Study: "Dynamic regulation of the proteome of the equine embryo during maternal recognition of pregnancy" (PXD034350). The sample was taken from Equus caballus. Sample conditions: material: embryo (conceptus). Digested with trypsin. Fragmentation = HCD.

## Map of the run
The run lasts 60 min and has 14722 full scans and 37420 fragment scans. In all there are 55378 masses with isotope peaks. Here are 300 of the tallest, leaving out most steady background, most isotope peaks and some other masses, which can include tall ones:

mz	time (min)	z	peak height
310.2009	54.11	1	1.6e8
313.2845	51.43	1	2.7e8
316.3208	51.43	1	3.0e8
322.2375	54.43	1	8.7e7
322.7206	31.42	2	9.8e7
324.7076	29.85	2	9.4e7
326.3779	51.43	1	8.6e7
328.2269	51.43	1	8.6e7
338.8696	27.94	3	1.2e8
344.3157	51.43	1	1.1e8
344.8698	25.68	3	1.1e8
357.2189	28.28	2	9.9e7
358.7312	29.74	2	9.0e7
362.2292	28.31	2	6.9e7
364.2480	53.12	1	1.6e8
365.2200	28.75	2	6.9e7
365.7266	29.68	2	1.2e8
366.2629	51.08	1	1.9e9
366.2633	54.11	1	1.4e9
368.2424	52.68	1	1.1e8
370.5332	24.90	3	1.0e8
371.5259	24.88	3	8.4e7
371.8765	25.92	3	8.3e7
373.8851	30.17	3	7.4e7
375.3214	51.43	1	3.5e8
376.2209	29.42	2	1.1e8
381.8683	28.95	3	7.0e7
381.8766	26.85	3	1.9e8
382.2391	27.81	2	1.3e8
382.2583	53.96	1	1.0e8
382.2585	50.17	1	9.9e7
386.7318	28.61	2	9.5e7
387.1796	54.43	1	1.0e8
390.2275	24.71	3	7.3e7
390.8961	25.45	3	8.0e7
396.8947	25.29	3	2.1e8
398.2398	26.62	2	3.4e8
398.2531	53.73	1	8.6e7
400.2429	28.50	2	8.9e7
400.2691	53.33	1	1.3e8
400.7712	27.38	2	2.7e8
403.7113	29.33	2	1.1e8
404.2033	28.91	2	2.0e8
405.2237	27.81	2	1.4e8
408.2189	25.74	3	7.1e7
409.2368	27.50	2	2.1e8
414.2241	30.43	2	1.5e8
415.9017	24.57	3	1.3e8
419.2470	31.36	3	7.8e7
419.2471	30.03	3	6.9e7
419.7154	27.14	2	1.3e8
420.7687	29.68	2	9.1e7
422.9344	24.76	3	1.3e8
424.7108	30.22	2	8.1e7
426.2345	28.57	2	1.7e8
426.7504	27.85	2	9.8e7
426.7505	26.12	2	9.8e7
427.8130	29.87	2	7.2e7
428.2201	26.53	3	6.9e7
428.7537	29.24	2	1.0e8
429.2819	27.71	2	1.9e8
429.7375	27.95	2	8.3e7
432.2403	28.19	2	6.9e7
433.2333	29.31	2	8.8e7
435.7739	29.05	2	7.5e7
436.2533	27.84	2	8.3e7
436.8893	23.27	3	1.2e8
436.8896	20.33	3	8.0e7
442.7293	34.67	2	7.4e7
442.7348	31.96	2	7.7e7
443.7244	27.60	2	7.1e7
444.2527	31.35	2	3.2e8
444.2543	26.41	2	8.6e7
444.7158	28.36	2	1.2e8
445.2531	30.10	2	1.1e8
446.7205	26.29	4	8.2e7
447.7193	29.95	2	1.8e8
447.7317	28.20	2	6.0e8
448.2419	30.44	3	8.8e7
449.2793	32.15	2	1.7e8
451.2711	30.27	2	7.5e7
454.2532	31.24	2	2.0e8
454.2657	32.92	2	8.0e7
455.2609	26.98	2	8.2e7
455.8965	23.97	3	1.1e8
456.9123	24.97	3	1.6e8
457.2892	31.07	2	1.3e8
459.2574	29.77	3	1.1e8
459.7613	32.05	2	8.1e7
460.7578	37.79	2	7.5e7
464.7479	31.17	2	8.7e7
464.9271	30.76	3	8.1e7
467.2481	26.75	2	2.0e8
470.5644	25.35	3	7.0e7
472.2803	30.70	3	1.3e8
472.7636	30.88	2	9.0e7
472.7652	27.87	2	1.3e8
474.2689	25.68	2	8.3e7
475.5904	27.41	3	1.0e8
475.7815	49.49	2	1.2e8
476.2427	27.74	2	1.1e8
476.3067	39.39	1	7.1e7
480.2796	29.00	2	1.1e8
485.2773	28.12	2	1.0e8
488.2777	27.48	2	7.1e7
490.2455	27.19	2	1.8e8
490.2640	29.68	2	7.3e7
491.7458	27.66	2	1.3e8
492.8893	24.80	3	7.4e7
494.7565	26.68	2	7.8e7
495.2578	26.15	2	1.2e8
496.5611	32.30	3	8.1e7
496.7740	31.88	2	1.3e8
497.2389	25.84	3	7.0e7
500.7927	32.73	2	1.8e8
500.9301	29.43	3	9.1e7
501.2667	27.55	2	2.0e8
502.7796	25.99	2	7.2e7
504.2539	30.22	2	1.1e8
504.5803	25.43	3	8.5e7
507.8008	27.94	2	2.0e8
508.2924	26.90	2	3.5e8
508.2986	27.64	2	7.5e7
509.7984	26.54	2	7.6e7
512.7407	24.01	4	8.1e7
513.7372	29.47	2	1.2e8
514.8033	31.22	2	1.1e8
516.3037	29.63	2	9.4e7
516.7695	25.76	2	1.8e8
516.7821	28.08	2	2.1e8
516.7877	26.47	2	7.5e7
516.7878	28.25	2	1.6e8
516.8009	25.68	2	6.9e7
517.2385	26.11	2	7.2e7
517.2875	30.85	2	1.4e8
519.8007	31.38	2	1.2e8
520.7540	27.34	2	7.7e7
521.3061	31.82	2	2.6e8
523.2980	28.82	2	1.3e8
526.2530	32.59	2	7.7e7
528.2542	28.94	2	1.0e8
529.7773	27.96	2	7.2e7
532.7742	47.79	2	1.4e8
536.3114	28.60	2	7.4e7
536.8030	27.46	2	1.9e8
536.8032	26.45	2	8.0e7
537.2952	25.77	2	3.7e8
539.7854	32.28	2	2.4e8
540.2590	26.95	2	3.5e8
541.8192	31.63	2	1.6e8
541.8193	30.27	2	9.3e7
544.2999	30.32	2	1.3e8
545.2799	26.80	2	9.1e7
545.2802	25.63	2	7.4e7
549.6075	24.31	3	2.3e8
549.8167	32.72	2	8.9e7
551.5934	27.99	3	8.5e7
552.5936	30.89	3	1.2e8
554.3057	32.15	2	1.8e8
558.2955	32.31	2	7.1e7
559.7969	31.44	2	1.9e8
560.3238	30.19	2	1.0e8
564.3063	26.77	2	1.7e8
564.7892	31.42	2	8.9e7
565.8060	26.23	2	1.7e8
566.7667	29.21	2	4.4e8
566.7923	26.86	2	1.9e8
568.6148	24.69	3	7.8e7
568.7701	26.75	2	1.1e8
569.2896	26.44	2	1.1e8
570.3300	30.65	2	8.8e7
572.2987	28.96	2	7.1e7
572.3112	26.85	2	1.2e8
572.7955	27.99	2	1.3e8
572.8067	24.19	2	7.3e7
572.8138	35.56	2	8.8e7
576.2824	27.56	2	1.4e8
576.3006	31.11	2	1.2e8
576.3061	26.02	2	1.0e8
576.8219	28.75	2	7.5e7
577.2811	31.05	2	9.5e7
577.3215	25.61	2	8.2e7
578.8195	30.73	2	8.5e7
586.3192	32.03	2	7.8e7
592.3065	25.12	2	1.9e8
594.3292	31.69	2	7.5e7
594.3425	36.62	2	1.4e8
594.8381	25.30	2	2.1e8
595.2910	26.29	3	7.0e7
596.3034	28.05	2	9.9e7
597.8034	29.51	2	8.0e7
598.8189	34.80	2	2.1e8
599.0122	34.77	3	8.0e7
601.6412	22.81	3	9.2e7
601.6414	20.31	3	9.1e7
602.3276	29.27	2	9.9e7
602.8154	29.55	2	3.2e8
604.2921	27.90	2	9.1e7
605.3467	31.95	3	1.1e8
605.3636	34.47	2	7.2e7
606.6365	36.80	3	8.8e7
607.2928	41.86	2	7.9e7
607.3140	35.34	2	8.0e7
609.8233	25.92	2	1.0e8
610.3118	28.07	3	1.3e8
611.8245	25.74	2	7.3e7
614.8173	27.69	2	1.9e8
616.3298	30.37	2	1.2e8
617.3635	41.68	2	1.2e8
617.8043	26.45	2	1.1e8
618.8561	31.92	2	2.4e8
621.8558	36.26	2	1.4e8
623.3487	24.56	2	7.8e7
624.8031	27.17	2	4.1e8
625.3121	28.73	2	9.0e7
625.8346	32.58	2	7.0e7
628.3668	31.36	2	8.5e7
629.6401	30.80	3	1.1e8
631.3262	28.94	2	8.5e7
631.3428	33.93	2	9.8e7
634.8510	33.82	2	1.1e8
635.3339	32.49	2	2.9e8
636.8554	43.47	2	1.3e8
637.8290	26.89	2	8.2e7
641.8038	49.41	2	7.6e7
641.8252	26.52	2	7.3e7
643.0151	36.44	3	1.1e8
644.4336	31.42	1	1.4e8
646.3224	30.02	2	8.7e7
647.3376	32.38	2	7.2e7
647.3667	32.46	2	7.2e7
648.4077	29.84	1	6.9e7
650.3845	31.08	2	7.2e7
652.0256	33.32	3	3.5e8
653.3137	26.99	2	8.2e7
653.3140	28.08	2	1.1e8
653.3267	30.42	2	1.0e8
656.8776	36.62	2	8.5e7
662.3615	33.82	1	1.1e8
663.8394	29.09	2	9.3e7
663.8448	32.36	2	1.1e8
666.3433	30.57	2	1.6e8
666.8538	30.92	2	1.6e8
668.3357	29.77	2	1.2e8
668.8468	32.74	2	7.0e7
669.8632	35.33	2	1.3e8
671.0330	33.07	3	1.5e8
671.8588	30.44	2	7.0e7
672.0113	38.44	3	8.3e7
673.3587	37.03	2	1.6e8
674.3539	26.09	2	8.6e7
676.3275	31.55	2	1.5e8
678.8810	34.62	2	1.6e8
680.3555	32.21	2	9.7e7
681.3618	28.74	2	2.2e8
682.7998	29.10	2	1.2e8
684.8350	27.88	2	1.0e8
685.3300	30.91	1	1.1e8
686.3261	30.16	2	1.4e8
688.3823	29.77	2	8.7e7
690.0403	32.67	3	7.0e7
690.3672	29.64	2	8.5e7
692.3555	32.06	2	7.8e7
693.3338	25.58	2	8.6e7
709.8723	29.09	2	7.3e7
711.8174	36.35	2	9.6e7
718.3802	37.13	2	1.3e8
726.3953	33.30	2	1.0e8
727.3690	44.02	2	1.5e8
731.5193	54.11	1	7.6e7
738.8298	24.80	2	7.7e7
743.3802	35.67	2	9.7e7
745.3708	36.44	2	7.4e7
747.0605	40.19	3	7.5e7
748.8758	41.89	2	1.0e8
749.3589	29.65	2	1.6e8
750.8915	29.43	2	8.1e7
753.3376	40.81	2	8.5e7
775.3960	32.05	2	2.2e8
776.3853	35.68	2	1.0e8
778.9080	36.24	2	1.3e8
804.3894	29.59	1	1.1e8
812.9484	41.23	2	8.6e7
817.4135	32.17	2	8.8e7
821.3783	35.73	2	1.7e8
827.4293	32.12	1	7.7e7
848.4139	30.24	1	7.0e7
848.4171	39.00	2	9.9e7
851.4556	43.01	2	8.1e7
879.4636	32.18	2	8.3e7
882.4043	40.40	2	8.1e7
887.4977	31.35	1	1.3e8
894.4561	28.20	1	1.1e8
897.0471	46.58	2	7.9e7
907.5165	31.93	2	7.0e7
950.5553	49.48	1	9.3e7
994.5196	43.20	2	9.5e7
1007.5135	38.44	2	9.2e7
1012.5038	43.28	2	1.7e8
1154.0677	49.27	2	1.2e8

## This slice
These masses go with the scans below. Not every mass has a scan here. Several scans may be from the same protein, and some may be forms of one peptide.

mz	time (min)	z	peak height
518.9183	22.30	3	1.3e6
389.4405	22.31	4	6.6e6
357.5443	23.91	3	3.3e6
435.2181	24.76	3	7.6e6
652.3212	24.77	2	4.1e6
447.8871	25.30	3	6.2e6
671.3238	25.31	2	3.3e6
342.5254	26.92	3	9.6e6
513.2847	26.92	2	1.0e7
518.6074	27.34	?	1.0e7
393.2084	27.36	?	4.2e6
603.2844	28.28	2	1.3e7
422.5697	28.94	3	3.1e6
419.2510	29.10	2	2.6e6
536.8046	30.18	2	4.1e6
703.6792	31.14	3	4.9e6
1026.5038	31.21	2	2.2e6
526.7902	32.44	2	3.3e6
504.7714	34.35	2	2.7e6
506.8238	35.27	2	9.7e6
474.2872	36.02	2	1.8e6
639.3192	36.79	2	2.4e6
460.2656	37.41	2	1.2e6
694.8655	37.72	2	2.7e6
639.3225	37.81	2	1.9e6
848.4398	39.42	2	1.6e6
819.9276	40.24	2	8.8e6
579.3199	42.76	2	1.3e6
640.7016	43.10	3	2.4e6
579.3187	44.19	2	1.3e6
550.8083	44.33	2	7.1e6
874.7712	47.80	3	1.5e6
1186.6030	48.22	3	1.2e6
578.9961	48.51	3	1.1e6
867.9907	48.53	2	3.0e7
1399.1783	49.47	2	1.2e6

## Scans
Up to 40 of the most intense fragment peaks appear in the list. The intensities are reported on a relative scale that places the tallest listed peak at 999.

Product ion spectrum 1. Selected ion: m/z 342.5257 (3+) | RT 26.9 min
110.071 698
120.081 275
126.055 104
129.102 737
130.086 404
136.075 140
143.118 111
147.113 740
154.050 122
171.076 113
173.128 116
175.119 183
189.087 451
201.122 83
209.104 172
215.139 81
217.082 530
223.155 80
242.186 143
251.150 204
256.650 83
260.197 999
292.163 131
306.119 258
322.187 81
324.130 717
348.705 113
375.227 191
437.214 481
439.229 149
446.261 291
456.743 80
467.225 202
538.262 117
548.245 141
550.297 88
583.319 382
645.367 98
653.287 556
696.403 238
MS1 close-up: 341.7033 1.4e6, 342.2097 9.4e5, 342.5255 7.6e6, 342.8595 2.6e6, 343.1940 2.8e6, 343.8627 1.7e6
Assigned peaks:
- 147.113: y1
- 260.197: y2
- 375.227: y3
- 446.261: y4
- 583.319: y5
- 292.163: y5++
- 696.403: y6
- 348.705: y6++
- 456.743: y8++
- 201.122: b2
- 129.102: y1-H2O
- 130.086: y1-NH3
- 242.186: y2-H2O
- 173.128: a2
- 189.087: internal SE-CO
- 209.104: internal HA
- 217.082: internal SE
- 223.155: internal LH-CO
- 251.150: internal LH
- 322.187: internal LHA
- 324.130: internal HAD
- 437.214: internal LHAD
- 467.225: internal SELH
- 110.071: Imm-H
Putative IDs:
1. LSELHADLK (0.99)
Protein: LDL receptor related protein associated protein 1 (LRPAP1, F7C9H8)

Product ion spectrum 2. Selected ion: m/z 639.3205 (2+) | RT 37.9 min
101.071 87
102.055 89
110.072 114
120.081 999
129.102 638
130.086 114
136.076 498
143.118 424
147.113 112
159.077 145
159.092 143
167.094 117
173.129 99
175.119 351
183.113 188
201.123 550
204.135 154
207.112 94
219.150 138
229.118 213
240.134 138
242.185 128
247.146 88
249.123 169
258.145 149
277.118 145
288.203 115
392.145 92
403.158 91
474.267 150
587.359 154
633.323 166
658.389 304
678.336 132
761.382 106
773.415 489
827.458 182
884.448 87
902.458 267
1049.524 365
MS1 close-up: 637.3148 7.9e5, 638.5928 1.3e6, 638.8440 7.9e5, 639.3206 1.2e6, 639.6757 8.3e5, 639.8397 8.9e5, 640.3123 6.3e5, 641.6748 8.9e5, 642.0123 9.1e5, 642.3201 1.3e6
Assigned peaks:
- 175.119: y1
- 288.203: y2
- 474.267: y3
- 658.389: y5
- 773.415: y6
- 902.458: y7
- 1049.524: y8
- 229.118: b2
- 884.448: y7-H2O
- 102.055: a1
- 201.123: a2
- 219.150: internal VF-CO
- 247.146: internal VF
- 249.123: internal FE-CO
- 277.118: internal FE
- 392.145: internal FED
- 120.081: Imm-F
Putative IDs:
1. EVFEDALE[Carbamidomethyl]IR (0.90)
Protein: Nucleolin (NCL, F6X3K0)

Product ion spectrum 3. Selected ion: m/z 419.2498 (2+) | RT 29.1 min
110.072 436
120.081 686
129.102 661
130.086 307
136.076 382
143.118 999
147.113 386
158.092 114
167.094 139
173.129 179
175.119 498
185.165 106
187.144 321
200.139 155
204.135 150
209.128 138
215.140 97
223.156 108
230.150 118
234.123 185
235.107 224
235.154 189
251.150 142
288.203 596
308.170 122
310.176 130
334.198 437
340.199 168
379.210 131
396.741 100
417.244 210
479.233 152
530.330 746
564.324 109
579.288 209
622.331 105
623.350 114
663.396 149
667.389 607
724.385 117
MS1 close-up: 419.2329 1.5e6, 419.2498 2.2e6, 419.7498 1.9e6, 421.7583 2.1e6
Assigned peaks:
- 147.113: y1
- 230.150: y4++
- 530.330: y5
- 667.389: y6
- 334.198: y6++
- 308.170: b2
- 379.210: b3
- 129.102: y1-H2O
- 130.086: y1-NH3
- 143.118: a1
- 110.072: Imm-H
Putative IDs:
1. [Carbamidomethyl]-LHASKPK (0.85)
Protein: Ubiquitin protein ligase E3 component n-recognin 4 (UBR4, A0A3Q2GTB7)

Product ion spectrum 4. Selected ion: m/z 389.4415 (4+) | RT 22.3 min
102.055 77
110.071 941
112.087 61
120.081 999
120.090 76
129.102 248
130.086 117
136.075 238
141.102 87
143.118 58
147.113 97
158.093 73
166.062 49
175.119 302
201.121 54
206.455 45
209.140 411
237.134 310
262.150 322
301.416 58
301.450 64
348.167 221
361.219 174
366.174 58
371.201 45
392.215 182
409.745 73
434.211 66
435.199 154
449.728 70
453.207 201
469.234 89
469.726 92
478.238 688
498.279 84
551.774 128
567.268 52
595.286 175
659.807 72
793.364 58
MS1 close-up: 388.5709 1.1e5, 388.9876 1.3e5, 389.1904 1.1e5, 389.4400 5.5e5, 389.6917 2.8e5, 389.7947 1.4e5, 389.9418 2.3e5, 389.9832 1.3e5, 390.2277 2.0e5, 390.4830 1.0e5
Assigned peaks:
- 175.119: y1
- 262.150: y2
- 361.219: y3
- 498.279: y4
- 392.215: y6++
- 449.728: y7++
- 478.238: y8++
- 551.774: y9++
- 595.286: y10++
- 659.807: y11++
- 237.134: b2
- 366.174: b3
- 453.207: b4
- 158.093: y1-NH3
- 469.234: y8-H2O++
- 469.726: y8-NH3++
- 348.167: b3-H2O
- 435.199: b4-H2O
- 209.140: a2
- 102.055: Imm-E
- 110.071: Imm-H
- 112.087: Imm-R-NH3
- 120.081: Imm-F
Putative IDs:
1. HVESFGDREHVSR (0.99)
Protein: LDL receptor related protein associated protein 1 (LRPAP1, F7C9H8)

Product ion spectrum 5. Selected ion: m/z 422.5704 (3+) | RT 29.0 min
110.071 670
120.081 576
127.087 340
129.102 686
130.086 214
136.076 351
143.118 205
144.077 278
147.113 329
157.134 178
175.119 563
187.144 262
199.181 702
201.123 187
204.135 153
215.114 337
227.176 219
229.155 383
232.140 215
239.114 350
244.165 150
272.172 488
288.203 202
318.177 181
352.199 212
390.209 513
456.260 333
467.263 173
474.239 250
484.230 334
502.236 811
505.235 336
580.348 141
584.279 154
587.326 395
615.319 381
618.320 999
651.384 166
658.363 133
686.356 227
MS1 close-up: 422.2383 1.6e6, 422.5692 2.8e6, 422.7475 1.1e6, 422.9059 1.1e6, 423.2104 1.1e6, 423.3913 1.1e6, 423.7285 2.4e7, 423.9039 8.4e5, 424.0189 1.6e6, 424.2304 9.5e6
Assigned peaks:
- 229.155: y2
- 467.263: y4
- 580.348: y5
- 651.384: y6
- 502.236: b5
- 615.319: b6
- 686.356: b7
- 484.230: b5-H2O
- 474.239: a5
- 587.326: a6
- 658.363: a7
- 352.199: internal LTH
- 110.071: Imm-H
Putative IDs:
1. NRGSSLALTHPL (0.90)
Protein: Glucose-6-phosphate exchanger SLC37A2 (SLC37A2, A0A9L0TLV2)

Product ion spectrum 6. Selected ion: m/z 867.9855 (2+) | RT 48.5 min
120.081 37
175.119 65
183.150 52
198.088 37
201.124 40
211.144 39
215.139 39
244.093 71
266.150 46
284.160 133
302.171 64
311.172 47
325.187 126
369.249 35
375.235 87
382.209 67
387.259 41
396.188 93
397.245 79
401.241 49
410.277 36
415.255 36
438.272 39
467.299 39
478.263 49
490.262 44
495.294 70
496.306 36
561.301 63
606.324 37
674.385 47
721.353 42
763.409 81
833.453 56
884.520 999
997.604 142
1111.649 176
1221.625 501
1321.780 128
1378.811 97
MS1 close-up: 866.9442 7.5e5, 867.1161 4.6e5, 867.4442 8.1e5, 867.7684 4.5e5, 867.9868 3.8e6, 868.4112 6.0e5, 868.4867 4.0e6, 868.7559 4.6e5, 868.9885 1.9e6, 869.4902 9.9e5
Assigned peaks:
- 175.119: y1
- 375.235: y3
- 490.262: y4
- 561.301: y5
- 674.385: y6
- 884.520: y8
- 997.604: y9
- 1111.649: y10
- 1321.780: y12
- 1378.811: y13
- 244.093: b3
- 396.188: b5-H2O
- 606.324: b7-H2O
- 721.353: b8-NH3
- 833.453: b9-H2O
- 183.150: internal PL-CO
- 201.124: internal VT
- 211.144: internal PL
- 325.187: internal PLN
- 382.209: internal GPLN
- 438.272: internal PLNI
Putative IDs:
1. EGGLGPLNIPLLADVTR (0.90)
Protein: Peroxiredoxin-2 (PRDX2, F7BFT1)

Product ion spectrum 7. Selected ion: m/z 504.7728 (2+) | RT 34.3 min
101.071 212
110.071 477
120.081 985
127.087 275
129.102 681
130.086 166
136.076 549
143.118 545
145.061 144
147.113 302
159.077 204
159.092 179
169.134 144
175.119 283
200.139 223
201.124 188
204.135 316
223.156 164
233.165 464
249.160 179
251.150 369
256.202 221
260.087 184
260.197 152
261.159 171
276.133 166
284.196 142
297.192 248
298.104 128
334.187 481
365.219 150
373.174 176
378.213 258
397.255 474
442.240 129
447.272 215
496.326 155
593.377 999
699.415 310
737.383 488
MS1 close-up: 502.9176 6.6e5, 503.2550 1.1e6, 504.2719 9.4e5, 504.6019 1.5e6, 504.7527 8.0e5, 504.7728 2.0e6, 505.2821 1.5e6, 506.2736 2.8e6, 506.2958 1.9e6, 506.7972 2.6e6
Assigned peaks:
- 147.113: y1
- 365.219: y3
- 737.383: y6
- 159.077: b2
- 129.102: y1-H2O
- 130.086: y1-NH3
- 200.139: y2-H2O
- 201.124: y2-NH3
- 373.174: internal ISD[Carbamidomethyl]
- 120.081: Imm-F
Putative IDs:
1. TGISD[Carbamidomethyl]LFAK (0.70)
Protein: Nucleolin (NCL, F6X3K0), if the peptide is right

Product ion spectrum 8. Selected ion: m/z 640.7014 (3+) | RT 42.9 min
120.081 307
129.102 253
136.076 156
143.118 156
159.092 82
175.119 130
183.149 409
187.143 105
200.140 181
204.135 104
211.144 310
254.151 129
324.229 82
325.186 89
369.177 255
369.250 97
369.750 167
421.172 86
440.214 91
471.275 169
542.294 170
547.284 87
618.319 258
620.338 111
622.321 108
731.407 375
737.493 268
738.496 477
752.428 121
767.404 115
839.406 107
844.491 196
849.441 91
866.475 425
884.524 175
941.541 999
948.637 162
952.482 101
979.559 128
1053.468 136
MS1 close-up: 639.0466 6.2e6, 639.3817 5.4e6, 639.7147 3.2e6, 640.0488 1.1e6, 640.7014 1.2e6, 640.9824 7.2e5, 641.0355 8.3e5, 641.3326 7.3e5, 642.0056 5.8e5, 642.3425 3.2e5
Assigned peaks:
- 175.119: y1
- 547.284: y4
- 618.319: y5
- 731.407: y6
- 844.491: y7
- 941.541: y8
- 471.275: y8++
- 542.294: b6
- 752.428: b8
- 866.475: b9
- 979.559: b10
- 622.321: b7-NH3
- 849.441: b9-NH3
- 183.149: internal PL-CO
- 211.144: internal PL
- 324.229: internal IPL
- 325.186: internal PLN
Putative IDs:
1. KEGGLGPLNIPLLAD[Carbamidomethyl]VTR (0.70)
Protein: Peroxiredoxin-2 (PRDX2, F7BFT1), if the peptide is right

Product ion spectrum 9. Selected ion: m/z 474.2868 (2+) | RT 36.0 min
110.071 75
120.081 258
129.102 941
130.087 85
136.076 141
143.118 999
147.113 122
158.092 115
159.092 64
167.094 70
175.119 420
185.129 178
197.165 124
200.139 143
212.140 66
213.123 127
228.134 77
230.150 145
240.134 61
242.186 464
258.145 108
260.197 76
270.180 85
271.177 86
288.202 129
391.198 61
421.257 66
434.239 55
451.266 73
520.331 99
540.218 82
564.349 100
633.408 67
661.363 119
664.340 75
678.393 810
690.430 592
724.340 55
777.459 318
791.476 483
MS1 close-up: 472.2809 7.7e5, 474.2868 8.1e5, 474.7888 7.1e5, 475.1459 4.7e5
Assigned peaks:
- 175.119: y1
- 288.202: y2
- 451.266: y3
- 564.349: y4
- 678.393: y5
- 777.459: y6
- 270.180: b2
- 158.092: y1-NH3
- 271.177: y2-NH3
- 434.239: y3-NH3
- 661.363: y5-NH3
- 143.118: a1
- 242.186: a2
- 200.139: internal NL-CO
- 228.134: internal NL
- 391.198: internal NLY
- 136.076: Imm-Y
Putative IDs:
1. [Carbamidomethyl]-LVNLYLR (0.85)
Protein: Ferritin light chain (FTL, P02791)

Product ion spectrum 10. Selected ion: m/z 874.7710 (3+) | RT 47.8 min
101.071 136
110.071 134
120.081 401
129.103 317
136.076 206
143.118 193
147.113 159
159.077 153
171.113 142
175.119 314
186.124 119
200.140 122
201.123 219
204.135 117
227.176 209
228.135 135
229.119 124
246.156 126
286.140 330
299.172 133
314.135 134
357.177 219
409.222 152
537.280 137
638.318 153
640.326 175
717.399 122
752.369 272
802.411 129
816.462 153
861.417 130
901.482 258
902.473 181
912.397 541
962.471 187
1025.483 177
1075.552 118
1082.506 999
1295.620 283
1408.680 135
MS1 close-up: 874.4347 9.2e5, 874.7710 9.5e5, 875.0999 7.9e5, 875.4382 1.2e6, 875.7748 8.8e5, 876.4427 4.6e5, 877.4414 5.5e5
Assigned peaks:
- 175.119: y1
- 246.156: y2
- 409.222: y3
- 537.280: y4
- 638.318: y5
- 752.369: y6
- 912.397: y7
- 1025.483: y8
- 1082.506: y9
- 1295.620: y12
- 861.417: y16++
- 229.119: b2
- 286.140: b3
- 357.177: b4
- 802.411: b8
- 901.482: b9
- 201.123: a2
- 143.118: internal LG-CO
- 171.113: internal LG
- 200.140: internal QV-CO
- 228.135: internal QV
- 299.172: internal GLQ
- 314.135: internal PSE
- 101.071: Imm-Q
- 120.081: Imm-F
- 136.076: Imm-Y
Putative IDs:
1. DLGAFGLQVPSELGGVGLC[Carbamidomethyl]NTQYAR (0.99)
Protein: Very long-chain specific acyl-CoA dehydrogenase, mitochondrial (ACADVL, A0A3Q2H2J1)

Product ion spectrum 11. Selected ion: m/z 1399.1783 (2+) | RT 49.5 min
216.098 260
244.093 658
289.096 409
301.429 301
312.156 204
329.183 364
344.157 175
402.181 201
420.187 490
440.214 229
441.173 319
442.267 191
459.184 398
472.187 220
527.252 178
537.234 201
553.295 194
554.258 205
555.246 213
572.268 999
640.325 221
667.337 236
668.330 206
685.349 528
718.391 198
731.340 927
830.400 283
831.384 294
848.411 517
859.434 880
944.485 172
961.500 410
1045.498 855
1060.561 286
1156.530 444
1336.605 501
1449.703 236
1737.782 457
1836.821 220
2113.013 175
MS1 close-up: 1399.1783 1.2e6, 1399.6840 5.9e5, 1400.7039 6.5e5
Assigned peaks:
- 420.187: y3
- 731.340: y6
- 859.434: y7
- 1045.498: y9
- 1449.703: y12
- 1737.782: y14
- 2113.013: y17
- 244.093: b2
- 459.184: b4
- 572.268: b5
- 685.349: b6
- 848.411: b7
- 961.500: b8
- 1060.561: b9
- 402.181: y3-H2O
- 1156.530: y10-NH3
- 441.173: b4-H2O
- 554.258: b5-H2O
- 555.246: b5-NH3
- 667.337: b6-H2O
- 668.330: b6-NH3
- 830.400: b7-H2O
- 831.384: b7-NH3
- 216.098: a2
- 289.096: internal C[Carbamidomethyl]Q
- 312.156: internal PDV
- 329.183: internal SQL
- 344.157: internal QSQ
- 442.267: internal SQLL
- 472.187: internal PDVC[Carbamidomethyl]
Putative IDs:
1. DQSQLLYLVC[Carbamidomethyl]QLYQGEKPDVC[Carbamidomethyl]QL (0.99)
Protein: Gamma-interferon-inducible lysosomal thiol reductase (IFI30, F7BN14)

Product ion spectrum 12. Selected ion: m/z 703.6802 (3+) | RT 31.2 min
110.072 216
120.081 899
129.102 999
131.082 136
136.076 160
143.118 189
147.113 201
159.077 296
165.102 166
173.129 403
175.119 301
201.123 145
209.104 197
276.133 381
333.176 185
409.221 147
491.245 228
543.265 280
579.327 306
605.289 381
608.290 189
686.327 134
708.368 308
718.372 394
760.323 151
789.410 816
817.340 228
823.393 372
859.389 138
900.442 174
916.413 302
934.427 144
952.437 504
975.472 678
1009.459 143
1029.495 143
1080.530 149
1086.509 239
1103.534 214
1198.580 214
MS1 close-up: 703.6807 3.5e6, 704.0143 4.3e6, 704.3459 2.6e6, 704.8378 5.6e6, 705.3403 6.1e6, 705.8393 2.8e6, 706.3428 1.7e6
Assigned peaks:
- 175.119: y1
- 409.221: y3
- 579.327: y5
- 708.368: y6
- 823.393: y7
- 952.437: y8
- 1080.530: y9
- 201.123: b2
- 760.323: b6
- 817.340: b7
- 916.413: b8
- 1029.495: b9
- 934.427: y8-H2O
- 173.129: a2
- 110.072: Imm-H
- 136.076: Imm-Y
Putative IDs:
1. SLSH[Carbamidomethyl]DYGVLKEDEGIAYR (0.45)
2. SLSHD[Carbamidomethyl]YGVLKEDEGIAYR (0.25)
Same sequence; the site is what is uncertain.
Protein: Peroxiredoxin-2 (PRDX2, F7BFT1), if the peptide is right

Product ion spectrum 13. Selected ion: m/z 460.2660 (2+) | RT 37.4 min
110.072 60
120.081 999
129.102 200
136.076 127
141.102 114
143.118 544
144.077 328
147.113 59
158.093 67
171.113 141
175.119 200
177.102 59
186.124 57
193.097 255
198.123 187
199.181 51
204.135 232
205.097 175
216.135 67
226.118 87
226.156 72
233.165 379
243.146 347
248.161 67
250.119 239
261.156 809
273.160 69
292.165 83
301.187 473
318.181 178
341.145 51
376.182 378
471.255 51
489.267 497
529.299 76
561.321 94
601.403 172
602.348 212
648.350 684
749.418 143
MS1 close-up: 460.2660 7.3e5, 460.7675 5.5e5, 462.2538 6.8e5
Assigned peaks:
- 147.113: y1
- 204.135: y2
- 376.182: y3
- 489.267: y4
- 602.348: y5
- 749.418: y6
- 171.113: b2
- 318.181: b3
- 129.102: y1-H2O
- 186.124: y2-H2O
- 471.255: y4-H2O
- 143.118: a2
- 120.081: Imm-F
Putative IDs:
1. GLFIID[Carbamidomethyl]GK (0.65)
2. GLFIIDGK[Carbamidomethyl] (0.05)
Same sequence; the site is what is uncertain.
Protein: Peroxiredoxin-2 (PRDX2, F7BFT1), if the peptide is right

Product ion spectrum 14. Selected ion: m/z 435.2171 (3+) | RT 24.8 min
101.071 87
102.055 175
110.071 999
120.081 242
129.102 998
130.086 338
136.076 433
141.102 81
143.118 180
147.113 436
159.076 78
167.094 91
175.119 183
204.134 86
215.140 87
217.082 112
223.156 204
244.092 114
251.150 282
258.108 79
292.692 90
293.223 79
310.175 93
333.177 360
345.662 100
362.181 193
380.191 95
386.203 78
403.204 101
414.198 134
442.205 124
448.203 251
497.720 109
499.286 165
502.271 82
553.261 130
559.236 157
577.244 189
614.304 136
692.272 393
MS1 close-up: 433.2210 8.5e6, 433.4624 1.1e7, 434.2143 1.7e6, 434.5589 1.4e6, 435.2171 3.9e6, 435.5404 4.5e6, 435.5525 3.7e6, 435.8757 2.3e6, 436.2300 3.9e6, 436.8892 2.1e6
Assigned peaks:
- 147.113: y1
- 333.177: y3
- 167.094: y3++
- 448.203: y4
- 577.244: y5
- 692.272: y6
- 499.286: b5
- 129.102: y1-H2O
- 130.086: y1-NH3
- 559.236: y5-H2O
- 258.108: internal AEG
- 386.203: internal KAEG
- 102.055: Imm-E
Putative IDs:
1. LKAEGLDEDGEK (0.99)
Protein: LDL receptor related protein associated protein 1 (LRPAP1, F7C9H8)

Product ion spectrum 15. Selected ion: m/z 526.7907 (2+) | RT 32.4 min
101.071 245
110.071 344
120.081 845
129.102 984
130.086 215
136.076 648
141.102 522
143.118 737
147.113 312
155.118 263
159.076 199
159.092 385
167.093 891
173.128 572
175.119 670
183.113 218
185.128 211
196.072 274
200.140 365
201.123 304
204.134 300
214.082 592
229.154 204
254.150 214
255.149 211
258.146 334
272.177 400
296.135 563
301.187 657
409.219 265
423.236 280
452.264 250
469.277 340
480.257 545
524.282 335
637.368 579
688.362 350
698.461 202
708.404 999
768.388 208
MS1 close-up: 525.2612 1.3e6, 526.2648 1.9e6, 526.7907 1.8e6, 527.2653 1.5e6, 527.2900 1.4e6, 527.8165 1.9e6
Assigned peaks:
- 229.154: y2
- 423.236: y3
- 524.282: y4
- 637.368: y5
- 708.404: y6
- 214.082: b3-H2O
- 110.071: Imm-H
Putative IDs:
1. GSSLALTH[Carbamidomethyl]PL (0.90)
Protein: Glucose-6-phosphate exchanger SLC37A2 (SLC37A2, A0A9L0TLV2)

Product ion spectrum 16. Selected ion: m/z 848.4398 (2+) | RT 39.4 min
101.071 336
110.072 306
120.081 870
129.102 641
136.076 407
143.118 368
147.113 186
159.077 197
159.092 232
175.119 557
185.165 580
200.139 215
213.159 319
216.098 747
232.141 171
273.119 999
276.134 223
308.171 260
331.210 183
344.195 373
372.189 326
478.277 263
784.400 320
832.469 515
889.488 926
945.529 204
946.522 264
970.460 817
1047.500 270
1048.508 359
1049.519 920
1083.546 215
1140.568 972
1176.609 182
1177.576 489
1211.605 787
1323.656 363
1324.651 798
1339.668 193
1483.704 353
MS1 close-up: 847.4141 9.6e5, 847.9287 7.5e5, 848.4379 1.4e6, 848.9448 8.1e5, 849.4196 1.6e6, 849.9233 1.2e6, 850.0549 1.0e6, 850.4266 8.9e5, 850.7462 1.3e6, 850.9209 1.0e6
Assigned peaks:
- 175.119: y1
- 784.400: y5
- 970.460: y7
- 1083.546: y8
- 1140.568: y9
- 1211.605: y10
- 1339.668: y11
- 1483.704: y13
- 213.159: b2
- 185.165: a2
- 273.119: internal GSQ
- 372.189: internal VGSQ
- 101.071: Imm-Q
- 120.081: Imm-F
- 136.076: Imm-Y
Putative IDs:
1. LVGSQAGLGEYLFE[Carbamidomethyl]R (0.70)
Protein: Ferritin light chain (FTL, P02791), if the peptide is right

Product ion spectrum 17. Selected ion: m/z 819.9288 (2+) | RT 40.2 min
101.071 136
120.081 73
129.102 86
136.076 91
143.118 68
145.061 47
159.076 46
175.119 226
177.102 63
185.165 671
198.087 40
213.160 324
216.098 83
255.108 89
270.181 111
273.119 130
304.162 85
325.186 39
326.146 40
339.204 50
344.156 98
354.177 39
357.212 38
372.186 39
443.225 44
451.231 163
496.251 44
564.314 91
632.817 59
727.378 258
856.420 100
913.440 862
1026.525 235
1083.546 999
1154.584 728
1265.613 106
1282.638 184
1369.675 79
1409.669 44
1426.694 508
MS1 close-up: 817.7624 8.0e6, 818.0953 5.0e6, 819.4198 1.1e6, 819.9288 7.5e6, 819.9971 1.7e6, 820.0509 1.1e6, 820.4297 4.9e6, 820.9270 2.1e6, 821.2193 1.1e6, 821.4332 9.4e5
Assigned peaks:
- 175.119: y1
- 304.162: y2
- 451.231: y3
- 564.314: y4
- 727.378: y5
- 856.420: y6
- 913.440: y7
- 1026.525: y8
- 1083.546: y9
- 1154.584: y10
- 1282.638: y11
- 1369.675: y12
- 1426.694: y13
- 213.160: b2
- 270.181: b3
- 357.212: b4
- 1265.613: y11-NH3
- 632.817: y11-H2O++
- 1409.669: y13-NH3
- 339.204: b4-H2O
- 185.165: a2
- 145.061: internal GS
- 198.087: internal SQ-H2O
- 216.098: internal SQ
- 255.108: internal GSQ-H2O
- 273.119: internal GSQ
- 344.156: internal GSQA
- 372.186: internal VGSQ
- 101.071: Imm-Q
- 120.081: Imm-F
- 136.076: Imm-Y
Putative IDs:
1. LVGSQAGLGEYLFER (0.99)
Protein: Ferritin light chain (FTL, P02791)

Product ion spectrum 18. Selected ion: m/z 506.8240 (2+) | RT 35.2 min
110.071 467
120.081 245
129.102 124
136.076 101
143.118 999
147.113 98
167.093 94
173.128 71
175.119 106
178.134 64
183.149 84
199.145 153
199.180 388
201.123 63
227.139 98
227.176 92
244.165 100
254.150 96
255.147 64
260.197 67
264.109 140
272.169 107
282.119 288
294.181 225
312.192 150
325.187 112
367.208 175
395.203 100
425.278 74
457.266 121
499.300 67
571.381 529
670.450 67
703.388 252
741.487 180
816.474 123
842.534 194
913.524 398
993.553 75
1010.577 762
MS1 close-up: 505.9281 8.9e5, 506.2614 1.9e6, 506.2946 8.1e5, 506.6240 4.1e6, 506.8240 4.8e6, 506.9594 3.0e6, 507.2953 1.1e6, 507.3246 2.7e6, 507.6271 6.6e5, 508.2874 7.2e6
Assigned peaks:
- 147.113: y1
- 260.197: y2
- 571.381: y5
- 670.450: y6
- 741.487: y7
- 842.534: y8
- 129.102: y1-H2O
- 254.150: b2-H2O
- 325.187: b3-H2O
- 143.118: a1
- 244.165: a2
- 294.181: internal PTL-H2O
- 312.192: internal PTL
- 425.278: internal PTLL
Putative IDs:
1. [Carbamidomethyl]-ITAVPTLLK (0.85)
Protein: Thioredoxin domain-containing protein 17 (TXNDC17, A0A9L0RY71)

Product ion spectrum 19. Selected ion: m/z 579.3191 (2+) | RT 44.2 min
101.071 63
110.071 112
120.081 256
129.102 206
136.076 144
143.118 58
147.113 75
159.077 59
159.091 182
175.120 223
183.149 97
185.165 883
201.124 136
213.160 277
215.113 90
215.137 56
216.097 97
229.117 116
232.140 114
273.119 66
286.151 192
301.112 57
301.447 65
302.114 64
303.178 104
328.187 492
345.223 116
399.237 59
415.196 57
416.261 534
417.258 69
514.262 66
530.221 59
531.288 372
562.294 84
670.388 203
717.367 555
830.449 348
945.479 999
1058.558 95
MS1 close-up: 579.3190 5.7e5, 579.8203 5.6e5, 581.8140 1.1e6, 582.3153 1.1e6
Assigned peaks: no assignments
Putative IDs: unidentified

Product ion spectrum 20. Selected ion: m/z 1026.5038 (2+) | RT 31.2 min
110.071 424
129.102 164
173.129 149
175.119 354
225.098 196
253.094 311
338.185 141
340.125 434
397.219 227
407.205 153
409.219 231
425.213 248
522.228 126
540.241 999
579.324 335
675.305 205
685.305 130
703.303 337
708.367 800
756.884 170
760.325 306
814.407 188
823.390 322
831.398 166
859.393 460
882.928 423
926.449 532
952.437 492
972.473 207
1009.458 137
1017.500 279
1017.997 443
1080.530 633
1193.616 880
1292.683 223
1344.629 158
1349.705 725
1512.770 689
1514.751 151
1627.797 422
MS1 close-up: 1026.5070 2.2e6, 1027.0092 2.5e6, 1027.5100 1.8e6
Assigned peaks:
- 175.119: y1
- 338.185: y2
- 409.219: y3
- 579.324: y5
- 708.367: y6
- 823.390: y7
- 952.437: y8
- 1080.530: y9
- 1193.616: y10
- 1292.683: y11
- 1349.705: y12
- 1512.770: y13
- 756.884: y13++
- 1627.797: y14
- 814.407: y14++
- 882.928: y15++
- 926.449: y16++
- 425.213: b4
- 540.241: b5
- 703.303: b6
- 760.325: b7
- 859.393: b8
- 972.473: b9
- 407.205: b4-H2O
- 522.228: b5-H2O
- 173.129: a2
- 397.219: a4
- 675.305: a6
- 831.398: a8
- 1017.500: prec-H2O++
- 1017.997: prec-NH3++
- 225.098: internal SH
- 253.094: internal HD
- 340.125: internal SHD
- 110.071: Imm-H
Putative IDs:
1. SLSHDYGVLKEDEGIAYR (0.99)
Protein: Peroxiredoxin-2 (PRDX2, F7BFT1)

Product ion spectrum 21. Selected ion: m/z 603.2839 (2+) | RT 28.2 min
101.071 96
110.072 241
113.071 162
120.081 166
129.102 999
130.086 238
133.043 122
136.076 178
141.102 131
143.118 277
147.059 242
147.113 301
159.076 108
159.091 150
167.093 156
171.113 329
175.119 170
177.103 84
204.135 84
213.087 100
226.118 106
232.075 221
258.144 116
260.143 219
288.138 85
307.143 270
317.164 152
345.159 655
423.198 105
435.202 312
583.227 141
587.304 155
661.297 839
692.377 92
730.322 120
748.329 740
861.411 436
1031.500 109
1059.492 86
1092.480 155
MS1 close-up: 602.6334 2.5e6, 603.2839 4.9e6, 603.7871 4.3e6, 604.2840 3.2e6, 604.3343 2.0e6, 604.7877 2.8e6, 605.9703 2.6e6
Assigned peaks: no assignments
Putative IDs: unknown

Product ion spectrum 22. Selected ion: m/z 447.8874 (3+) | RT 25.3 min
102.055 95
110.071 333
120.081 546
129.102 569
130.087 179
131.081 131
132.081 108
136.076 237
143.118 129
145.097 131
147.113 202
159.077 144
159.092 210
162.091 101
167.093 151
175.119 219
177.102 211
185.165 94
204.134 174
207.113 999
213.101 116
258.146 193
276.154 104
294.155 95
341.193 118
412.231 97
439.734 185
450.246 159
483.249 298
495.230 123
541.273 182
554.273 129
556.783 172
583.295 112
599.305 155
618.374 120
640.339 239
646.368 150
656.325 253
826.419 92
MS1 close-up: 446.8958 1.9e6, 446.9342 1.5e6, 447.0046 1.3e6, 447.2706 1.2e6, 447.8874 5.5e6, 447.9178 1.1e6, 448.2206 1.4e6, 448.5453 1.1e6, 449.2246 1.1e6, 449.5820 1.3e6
Assigned peaks:
- 147.113: y1
- 276.154: y2
- 599.305: y5
- 656.325: y6
- 554.273: y11++
- 129.102: y1-H2O
- 130.087: y1-NH3
- 258.146: y2-H2O
- 207.113: a2
- 102.055: Imm-E
- 110.071: Imm-H
- 120.081: Imm-F
Putative IDs:
1. SFGGVTHGPPEEK (0.90)
Protein: Very long-chain specific acyl-CoA dehydrogenase, mitochondrial (ACADVL, A0A3Q2H2J1)

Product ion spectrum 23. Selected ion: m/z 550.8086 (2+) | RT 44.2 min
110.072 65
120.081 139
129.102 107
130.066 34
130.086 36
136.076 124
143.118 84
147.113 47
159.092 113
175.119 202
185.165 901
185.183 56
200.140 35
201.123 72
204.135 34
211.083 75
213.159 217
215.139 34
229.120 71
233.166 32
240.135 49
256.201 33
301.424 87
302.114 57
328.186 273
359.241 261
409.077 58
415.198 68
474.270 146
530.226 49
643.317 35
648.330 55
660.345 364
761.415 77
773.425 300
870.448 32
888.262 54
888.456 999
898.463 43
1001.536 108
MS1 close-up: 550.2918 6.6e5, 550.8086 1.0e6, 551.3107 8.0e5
Assigned peaks:
- 175.119: y1
- 359.241: y3
- 474.270: y4
- 660.345: y5
- 773.425: y6
- 888.456: y7
- 1001.536: y8
- 213.159: b2
- 328.186: b3
- 643.317: y5-NH3
- 870.448: y7-H2O
- 185.165: a2
- 201.123: internal ID-CO
- 229.120: internal ID
- 302.114: internal WD
- 415.198: internal DLW
- 530.226: internal DLWD
- 159.092: Imm-W
Putative IDs:
1. VIDLWDLAR (0.99)
Protein: LDL receptor related protein associated protein 1 (LRPAP1, F7C9H8)

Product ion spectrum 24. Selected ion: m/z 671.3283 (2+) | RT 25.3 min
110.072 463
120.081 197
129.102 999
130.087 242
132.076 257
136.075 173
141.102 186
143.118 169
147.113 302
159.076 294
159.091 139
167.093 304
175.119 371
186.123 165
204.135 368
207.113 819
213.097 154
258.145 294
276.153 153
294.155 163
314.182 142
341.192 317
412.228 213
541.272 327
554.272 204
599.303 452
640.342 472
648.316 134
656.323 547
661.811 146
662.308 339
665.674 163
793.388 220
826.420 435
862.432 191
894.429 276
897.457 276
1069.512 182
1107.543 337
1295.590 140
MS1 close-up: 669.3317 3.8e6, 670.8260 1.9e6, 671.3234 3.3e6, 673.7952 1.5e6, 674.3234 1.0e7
Same neutral mass as scan 22, in a different charge state and at about the same time. Shared peaks include scan 22's y1, y2, y5, y6 and y11++.
Assigned peaks:
- 147.113: y1
- 276.153: y2
- 599.303: y5
- 656.323: y6
- 793.388: y7
- 894.429: y8
- 1107.543: y11
- 554.272: y11++
- 129.102: y1-H2O
- 130.087: y1-NH3
- 258.145: y2-H2O
- 207.113: a2
- 110.072: Imm-H
- 120.081: Imm-F
Putative IDs:
1. SFGGVTHGPPEEK (0.99)
Protein: Very long-chain specific acyl-CoA dehydrogenase, mitochondrial (ACADVL, A0A3Q2H2J1)

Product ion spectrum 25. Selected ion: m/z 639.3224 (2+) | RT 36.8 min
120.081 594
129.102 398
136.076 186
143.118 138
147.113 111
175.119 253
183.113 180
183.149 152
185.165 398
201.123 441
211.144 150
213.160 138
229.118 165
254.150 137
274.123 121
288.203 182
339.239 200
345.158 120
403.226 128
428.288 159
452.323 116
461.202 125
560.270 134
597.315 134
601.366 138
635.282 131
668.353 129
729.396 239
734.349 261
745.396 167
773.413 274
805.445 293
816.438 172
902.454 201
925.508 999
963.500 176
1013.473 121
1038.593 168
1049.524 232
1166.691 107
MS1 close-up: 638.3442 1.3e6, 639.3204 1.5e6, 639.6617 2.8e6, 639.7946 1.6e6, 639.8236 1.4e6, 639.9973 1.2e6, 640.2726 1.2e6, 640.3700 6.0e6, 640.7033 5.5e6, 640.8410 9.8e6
Same precursor as scan 2. A modification may sit on another residue here, which would move the fragments between the two sites. Shared peaks include that scan's b2, y1, y2, y6, y7 and y8.
Assigned peaks:
- 175.119: y1
- 288.203: y2
- 601.366: y5
- 773.413: y6
- 902.454: y7
- 1049.524: y8
- 229.118: b2
- 201.123: a2
- 120.081: Imm-F
Putative IDs:
1. EVFED[Carbamidomethyl]ALEIR (0.75)
Protein: Nucleolin (NCL, F6X3K0), if the peptide is right

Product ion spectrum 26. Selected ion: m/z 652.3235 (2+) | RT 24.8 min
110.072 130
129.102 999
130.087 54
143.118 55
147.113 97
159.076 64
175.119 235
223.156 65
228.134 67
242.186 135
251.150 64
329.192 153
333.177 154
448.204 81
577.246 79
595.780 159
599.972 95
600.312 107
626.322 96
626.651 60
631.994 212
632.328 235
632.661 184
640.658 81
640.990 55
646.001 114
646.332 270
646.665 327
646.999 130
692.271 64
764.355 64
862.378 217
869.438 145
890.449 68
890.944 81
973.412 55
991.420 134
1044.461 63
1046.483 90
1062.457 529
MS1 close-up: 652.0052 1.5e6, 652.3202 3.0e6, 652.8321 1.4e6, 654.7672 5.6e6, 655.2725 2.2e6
The same neutral mass as scan 14, in a different charge state and at about the same time. Recurring here: that scan's y1, y3, y4, y5 and y6.
Assigned peaks:
- 147.113: y1
- 333.177: y3
- 448.204: y4
- 577.246: y5
- 692.271: y6
- 862.378: y8
- 991.420: y9
- 1062.457: y10
- 595.780: y11++
- 242.186: b2
- 129.102: y1-H2O
- 130.087: y1-NH3
- 973.412: y9-H2O
Putative IDs:
1. LKAEGLDEDGEK (0.99)
Protein: LDL receptor related protein associated protein 1 (LRPAP1, F7C9H8)

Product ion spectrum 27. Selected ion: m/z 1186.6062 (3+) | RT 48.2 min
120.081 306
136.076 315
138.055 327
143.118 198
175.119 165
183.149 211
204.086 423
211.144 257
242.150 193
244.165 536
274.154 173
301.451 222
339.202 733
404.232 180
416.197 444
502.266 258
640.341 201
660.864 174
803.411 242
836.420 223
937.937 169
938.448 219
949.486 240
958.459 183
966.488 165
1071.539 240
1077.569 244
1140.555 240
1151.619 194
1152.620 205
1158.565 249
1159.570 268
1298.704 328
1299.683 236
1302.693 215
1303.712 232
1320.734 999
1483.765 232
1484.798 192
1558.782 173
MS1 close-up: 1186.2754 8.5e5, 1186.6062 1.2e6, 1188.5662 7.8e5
Assigned peaks:
- 404.232: y3
- 1151.619: y10
- 1298.704: y11
- 1299.683: y24++
- 211.144: b2
- 958.459: b10
- 1071.539: b11
- 1158.565: b12
- 1077.569: y9-NH3
- 1140.555: b12-H2O
- 183.149: a2
- 120.081: Imm-F
- 1152.620: y10 isotope
- 1159.570: b12 isotope
Putative IDs:
1. LPSGVGC[Carbamidomethyl]STVLSPEGSAQFAAQIFGLNNHLVWAK via the M+2 peak (0.55)
Protein: Bifunctional phosphoribosylaminoimidazole carboxylase/phosphoribosylaminoimidazole succinocarboxamide synthetase (PAICS, A0A9L0S927), if the peptide is right

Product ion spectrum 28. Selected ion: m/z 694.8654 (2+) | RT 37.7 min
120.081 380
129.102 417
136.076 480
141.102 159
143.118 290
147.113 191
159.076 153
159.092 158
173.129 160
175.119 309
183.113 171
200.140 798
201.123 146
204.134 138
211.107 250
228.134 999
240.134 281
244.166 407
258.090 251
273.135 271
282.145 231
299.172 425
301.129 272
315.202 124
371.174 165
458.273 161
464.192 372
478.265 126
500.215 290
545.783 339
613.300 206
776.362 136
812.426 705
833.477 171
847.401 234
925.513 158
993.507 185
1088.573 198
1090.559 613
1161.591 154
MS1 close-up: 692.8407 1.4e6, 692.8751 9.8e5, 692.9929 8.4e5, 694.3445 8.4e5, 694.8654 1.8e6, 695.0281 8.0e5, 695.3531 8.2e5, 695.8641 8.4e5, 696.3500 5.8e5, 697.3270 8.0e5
Assigned peaks:
- 147.113: y1
- 244.166: y2
- 315.202: y3
- 478.265: y4
- 833.477: y7
- 993.507: y8
- 1090.559: y9
- 545.783: y9++
- 1161.591: y10
- 228.134: b2
- 299.172: b3
- 129.102: y1-H2O
- 211.107: b2-NH3
- 282.145: b3-NH3
- 200.140: a2
- 258.090: internal PC[Carbamidomethyl]
- 371.174: internal PC[Carbamidomethyl]L
- 500.215: internal PC[Carbamidomethyl]LQ[Deamidated]
- 613.300: internal PC[Carbamidomethyl]LQ[Deamidated]L
- 776.362: internal PC[Carbamidomethyl]LQ[Deamidated]LY
- 136.076: Imm-Y
Putative IDs:
1. NLAPC[Carbamidomethyl]LQ[Deamidated]LYAPK (0.95)
Protein: Gamma-interferon-inducible lysosomal thiol reductase (IFI30, F7BN14)

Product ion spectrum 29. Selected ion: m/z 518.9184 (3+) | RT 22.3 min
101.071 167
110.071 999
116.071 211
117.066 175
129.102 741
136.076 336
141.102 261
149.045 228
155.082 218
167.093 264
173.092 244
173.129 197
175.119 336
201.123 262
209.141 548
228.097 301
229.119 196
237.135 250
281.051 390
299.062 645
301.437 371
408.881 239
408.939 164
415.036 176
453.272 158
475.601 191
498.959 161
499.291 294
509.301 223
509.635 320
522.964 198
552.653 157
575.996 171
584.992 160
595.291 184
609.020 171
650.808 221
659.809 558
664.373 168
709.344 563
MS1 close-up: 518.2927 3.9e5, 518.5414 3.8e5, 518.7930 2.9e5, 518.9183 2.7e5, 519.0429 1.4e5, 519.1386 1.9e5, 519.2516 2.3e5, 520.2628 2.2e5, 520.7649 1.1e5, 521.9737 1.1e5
The same neutral mass as scan 4, at another charge and at about the same time. The peaks in common include that scan's b2, y1, y10++ and y11++.
Assigned peaks:
- 175.119: y1
- 595.291: y10++
- 659.809: y11++
- 709.344: y12++
- 237.135: b2
- 650.808: y11-H2O++
- 209.141: a2
- 110.071: Imm-H
Putative IDs:
1. HVESFGDREHVSR (0.90)
Protein: LDL receptor related protein associated protein 1 (LRPAP1, F7C9H8)

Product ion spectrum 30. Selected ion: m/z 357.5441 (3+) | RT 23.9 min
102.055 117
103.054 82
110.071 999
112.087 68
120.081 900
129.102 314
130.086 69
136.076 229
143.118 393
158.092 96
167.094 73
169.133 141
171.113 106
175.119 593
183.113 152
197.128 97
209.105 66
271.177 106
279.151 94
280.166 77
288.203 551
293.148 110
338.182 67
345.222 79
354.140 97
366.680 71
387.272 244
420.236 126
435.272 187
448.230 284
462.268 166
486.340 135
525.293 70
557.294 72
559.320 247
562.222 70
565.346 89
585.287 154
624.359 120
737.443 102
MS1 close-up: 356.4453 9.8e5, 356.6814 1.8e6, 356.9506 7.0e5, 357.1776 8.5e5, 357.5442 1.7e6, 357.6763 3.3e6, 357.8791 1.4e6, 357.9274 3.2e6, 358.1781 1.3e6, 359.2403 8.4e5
Assigned peaks:
- 175.119: y1
- 462.268: y4
- 559.320: y5
- 280.166: y5++
- 158.092: y1-NH3
- 110.071: Imm-H
- 112.087: Imm-R-NH3
- 120.081: Imm-F
Putative IDs:
1. KFVHPSLSR (0.60)
2. LSPLTPSTVR (0.20)
The evidence is split between these peptides.
Protein: Receptor expression-enhancing protein (REEP4, A0A3Q2LSL2), if the peptide is right

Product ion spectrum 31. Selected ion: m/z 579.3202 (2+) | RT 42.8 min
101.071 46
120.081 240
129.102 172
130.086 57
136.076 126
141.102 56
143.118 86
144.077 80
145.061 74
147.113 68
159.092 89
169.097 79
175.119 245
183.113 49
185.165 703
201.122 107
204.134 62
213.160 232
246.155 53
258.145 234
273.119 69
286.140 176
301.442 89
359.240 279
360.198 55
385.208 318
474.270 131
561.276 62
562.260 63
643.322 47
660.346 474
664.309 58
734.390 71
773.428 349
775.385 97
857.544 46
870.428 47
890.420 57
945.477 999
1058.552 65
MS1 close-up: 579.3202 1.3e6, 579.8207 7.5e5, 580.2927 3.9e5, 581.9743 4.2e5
Compared with scan 23, this peptide measures about 57.02 Da heavier. Shared peaks include scan 23's b2, y1, y3, y4, y5 and y6. Moved by the same mass: that scan's b3 to 385.208, y7 to 945.477.
Assigned peaks:
- 175.119: y1
- 246.155: y2
- 359.240: y3
- 474.270: y4
- 660.346: y5
- 773.428: y6
- 945.477: y7
- 213.160: b2
- 385.208: b3
- 643.322: y5-NH3
- 185.165: a2
- 258.145: internal ID[Carbamidomethyl]-CO
- 286.140: internal ID[Carbamidomethyl]
- 159.092: Imm-W
Putative IDs:
1. VID[Carbamidomethyl]LWDLAR (0.90)
Protein: LDL receptor related protein associated protein 1 (LRPAP1, F7C9H8)

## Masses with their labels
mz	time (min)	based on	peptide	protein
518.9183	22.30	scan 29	HVESFGDREHVSR	LRPAP1
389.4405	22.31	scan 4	HVESFGDREHVSR	LRPAP1
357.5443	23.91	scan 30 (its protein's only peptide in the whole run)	KFVHPSLSR (uncertain)	REEP4, if the peptide is right (rests on one peptide)
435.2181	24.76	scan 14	LKAEGLDEDGEK	LRPAP1
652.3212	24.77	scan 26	LKAEGLDEDGEK	LRPAP1
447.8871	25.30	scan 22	SFGGVTHGPPEEK	ACADVL
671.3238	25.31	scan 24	SFGGVTHGPPEEK	ACADVL
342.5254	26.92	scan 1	LSELHADLK	LRPAP1
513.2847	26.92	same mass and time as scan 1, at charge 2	LSELHADLK	LRPAP1
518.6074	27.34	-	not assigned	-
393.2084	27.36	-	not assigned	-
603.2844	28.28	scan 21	not assigned	-
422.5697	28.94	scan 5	NRGSSLALTHPL	SLC37A2
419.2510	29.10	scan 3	[Carbamidomethyl]-LHASKPK	UBR4
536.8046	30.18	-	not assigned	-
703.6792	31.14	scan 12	SLSH[Carbamidomethyl]DYGVLKEDEGIAYR (only a guess)	PRDX2, if the peptide is right
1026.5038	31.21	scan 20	SLSHDYGVLKEDEGIAYR	PRDX2
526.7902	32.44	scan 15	GSSLALTH[Carbamidomethyl]PL	SLC37A2
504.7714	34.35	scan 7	TGISD[Carbamidomethyl]LFAK (uncertain)	NCL, if the peptide is right
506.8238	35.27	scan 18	[Carbamidomethyl]-ITAVPTLLK	TXNDC17
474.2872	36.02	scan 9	[Carbamidomethyl]-LVNLYLR	FTL
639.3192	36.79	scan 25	EVFED[Carbamidomethyl]ALEIR (uncertain)	NCL, if the peptide is right
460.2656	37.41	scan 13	GLFIID[Carbamidomethyl]GK (uncertain)	PRDX2, if the peptide is right
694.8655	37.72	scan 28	NLAPC[Carbamidomethyl]LQ[Deamidated]LYAPK	IFI30
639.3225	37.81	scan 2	EVFEDALE[Carbamidomethyl]IR	NCL
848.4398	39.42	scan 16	LVGSQAGLGEYLFE[Carbamidomethyl]R (uncertain)	FTL, if the peptide is right
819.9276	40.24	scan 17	LVGSQAGLGEYLFER	FTL
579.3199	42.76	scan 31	VID[Carbamidomethyl]LWDLAR	LRPAP1
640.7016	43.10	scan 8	KEGGLGPLNIPLLAD[Carbamidomethyl]VTR (uncertain)	PRDX2, if the peptide is right
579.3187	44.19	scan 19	not assigned	-
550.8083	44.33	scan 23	VIDLWDLAR	LRPAP1
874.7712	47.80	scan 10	DLGAFGLQVPSELGGVGLC[Carbamidomethyl]NTQYAR	ACADVL
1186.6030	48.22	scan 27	LPSGVGC[Carbamidomethyl]STVLSPEGSAQFAAQIFGLNNHLVWAK via the M+2 peak (uncertain)	PAICS, if the peptide is right
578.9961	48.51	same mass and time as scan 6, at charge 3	EGGLGPLNIPLLADVTR	PRDX2
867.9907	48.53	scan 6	EGGLGPLNIPLLADVTR	PRDX2
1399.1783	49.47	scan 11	DQSQLLYLVC[Carbamidomethyl]QLYQGEKPDVC[Carbamidomethyl]QL	IFI30

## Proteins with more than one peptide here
- Scans 1, 4, 14, 23, 26, 29 and 31: 4 peptides of LDL receptor related protein associated protein 1 (LRPAP1, F7C9H8). These scans cover residues 80-88, 100-111, 262-270 and 312-324 of its 362 residues.
- Scans 5 and 15: 2 peptides of Glucose-6-phosphate exchanger SLC37A2 (SLC37A2, A0A9L0TLV2). These scans cover residues 495-506 of its 506 residues.
- Scans 6 and 20: 2 peptides of Peroxiredoxin-2 (PRDX2, F7BFT1). These scans cover residues 93-127 of its 230 residues. Scans 8, 12 and 13 may belong here too.
- Scans 9 and 17: 2 peptides of Ferritin light chain (FTL, P02791). These scans cover residues 20-26 and 155-169 of its 175 residues. Scan 16 may belong here too.
- Scans 10, 22 and 24: 2 peptides of Very long-chain specific acyl-CoA dehydrogenase, mitochondrial (ACADVL, A0A3Q2H2J1). These scans cover residues 138-162 and 287-299 of its 743 residues.
- Scans 11 and 28: 2 peptides of Gamma-interferon-inducible lysosomal thiol reductase (IFI30, F7BN14). These scans cover residues 154-165 and 213-235 of its 246 residues.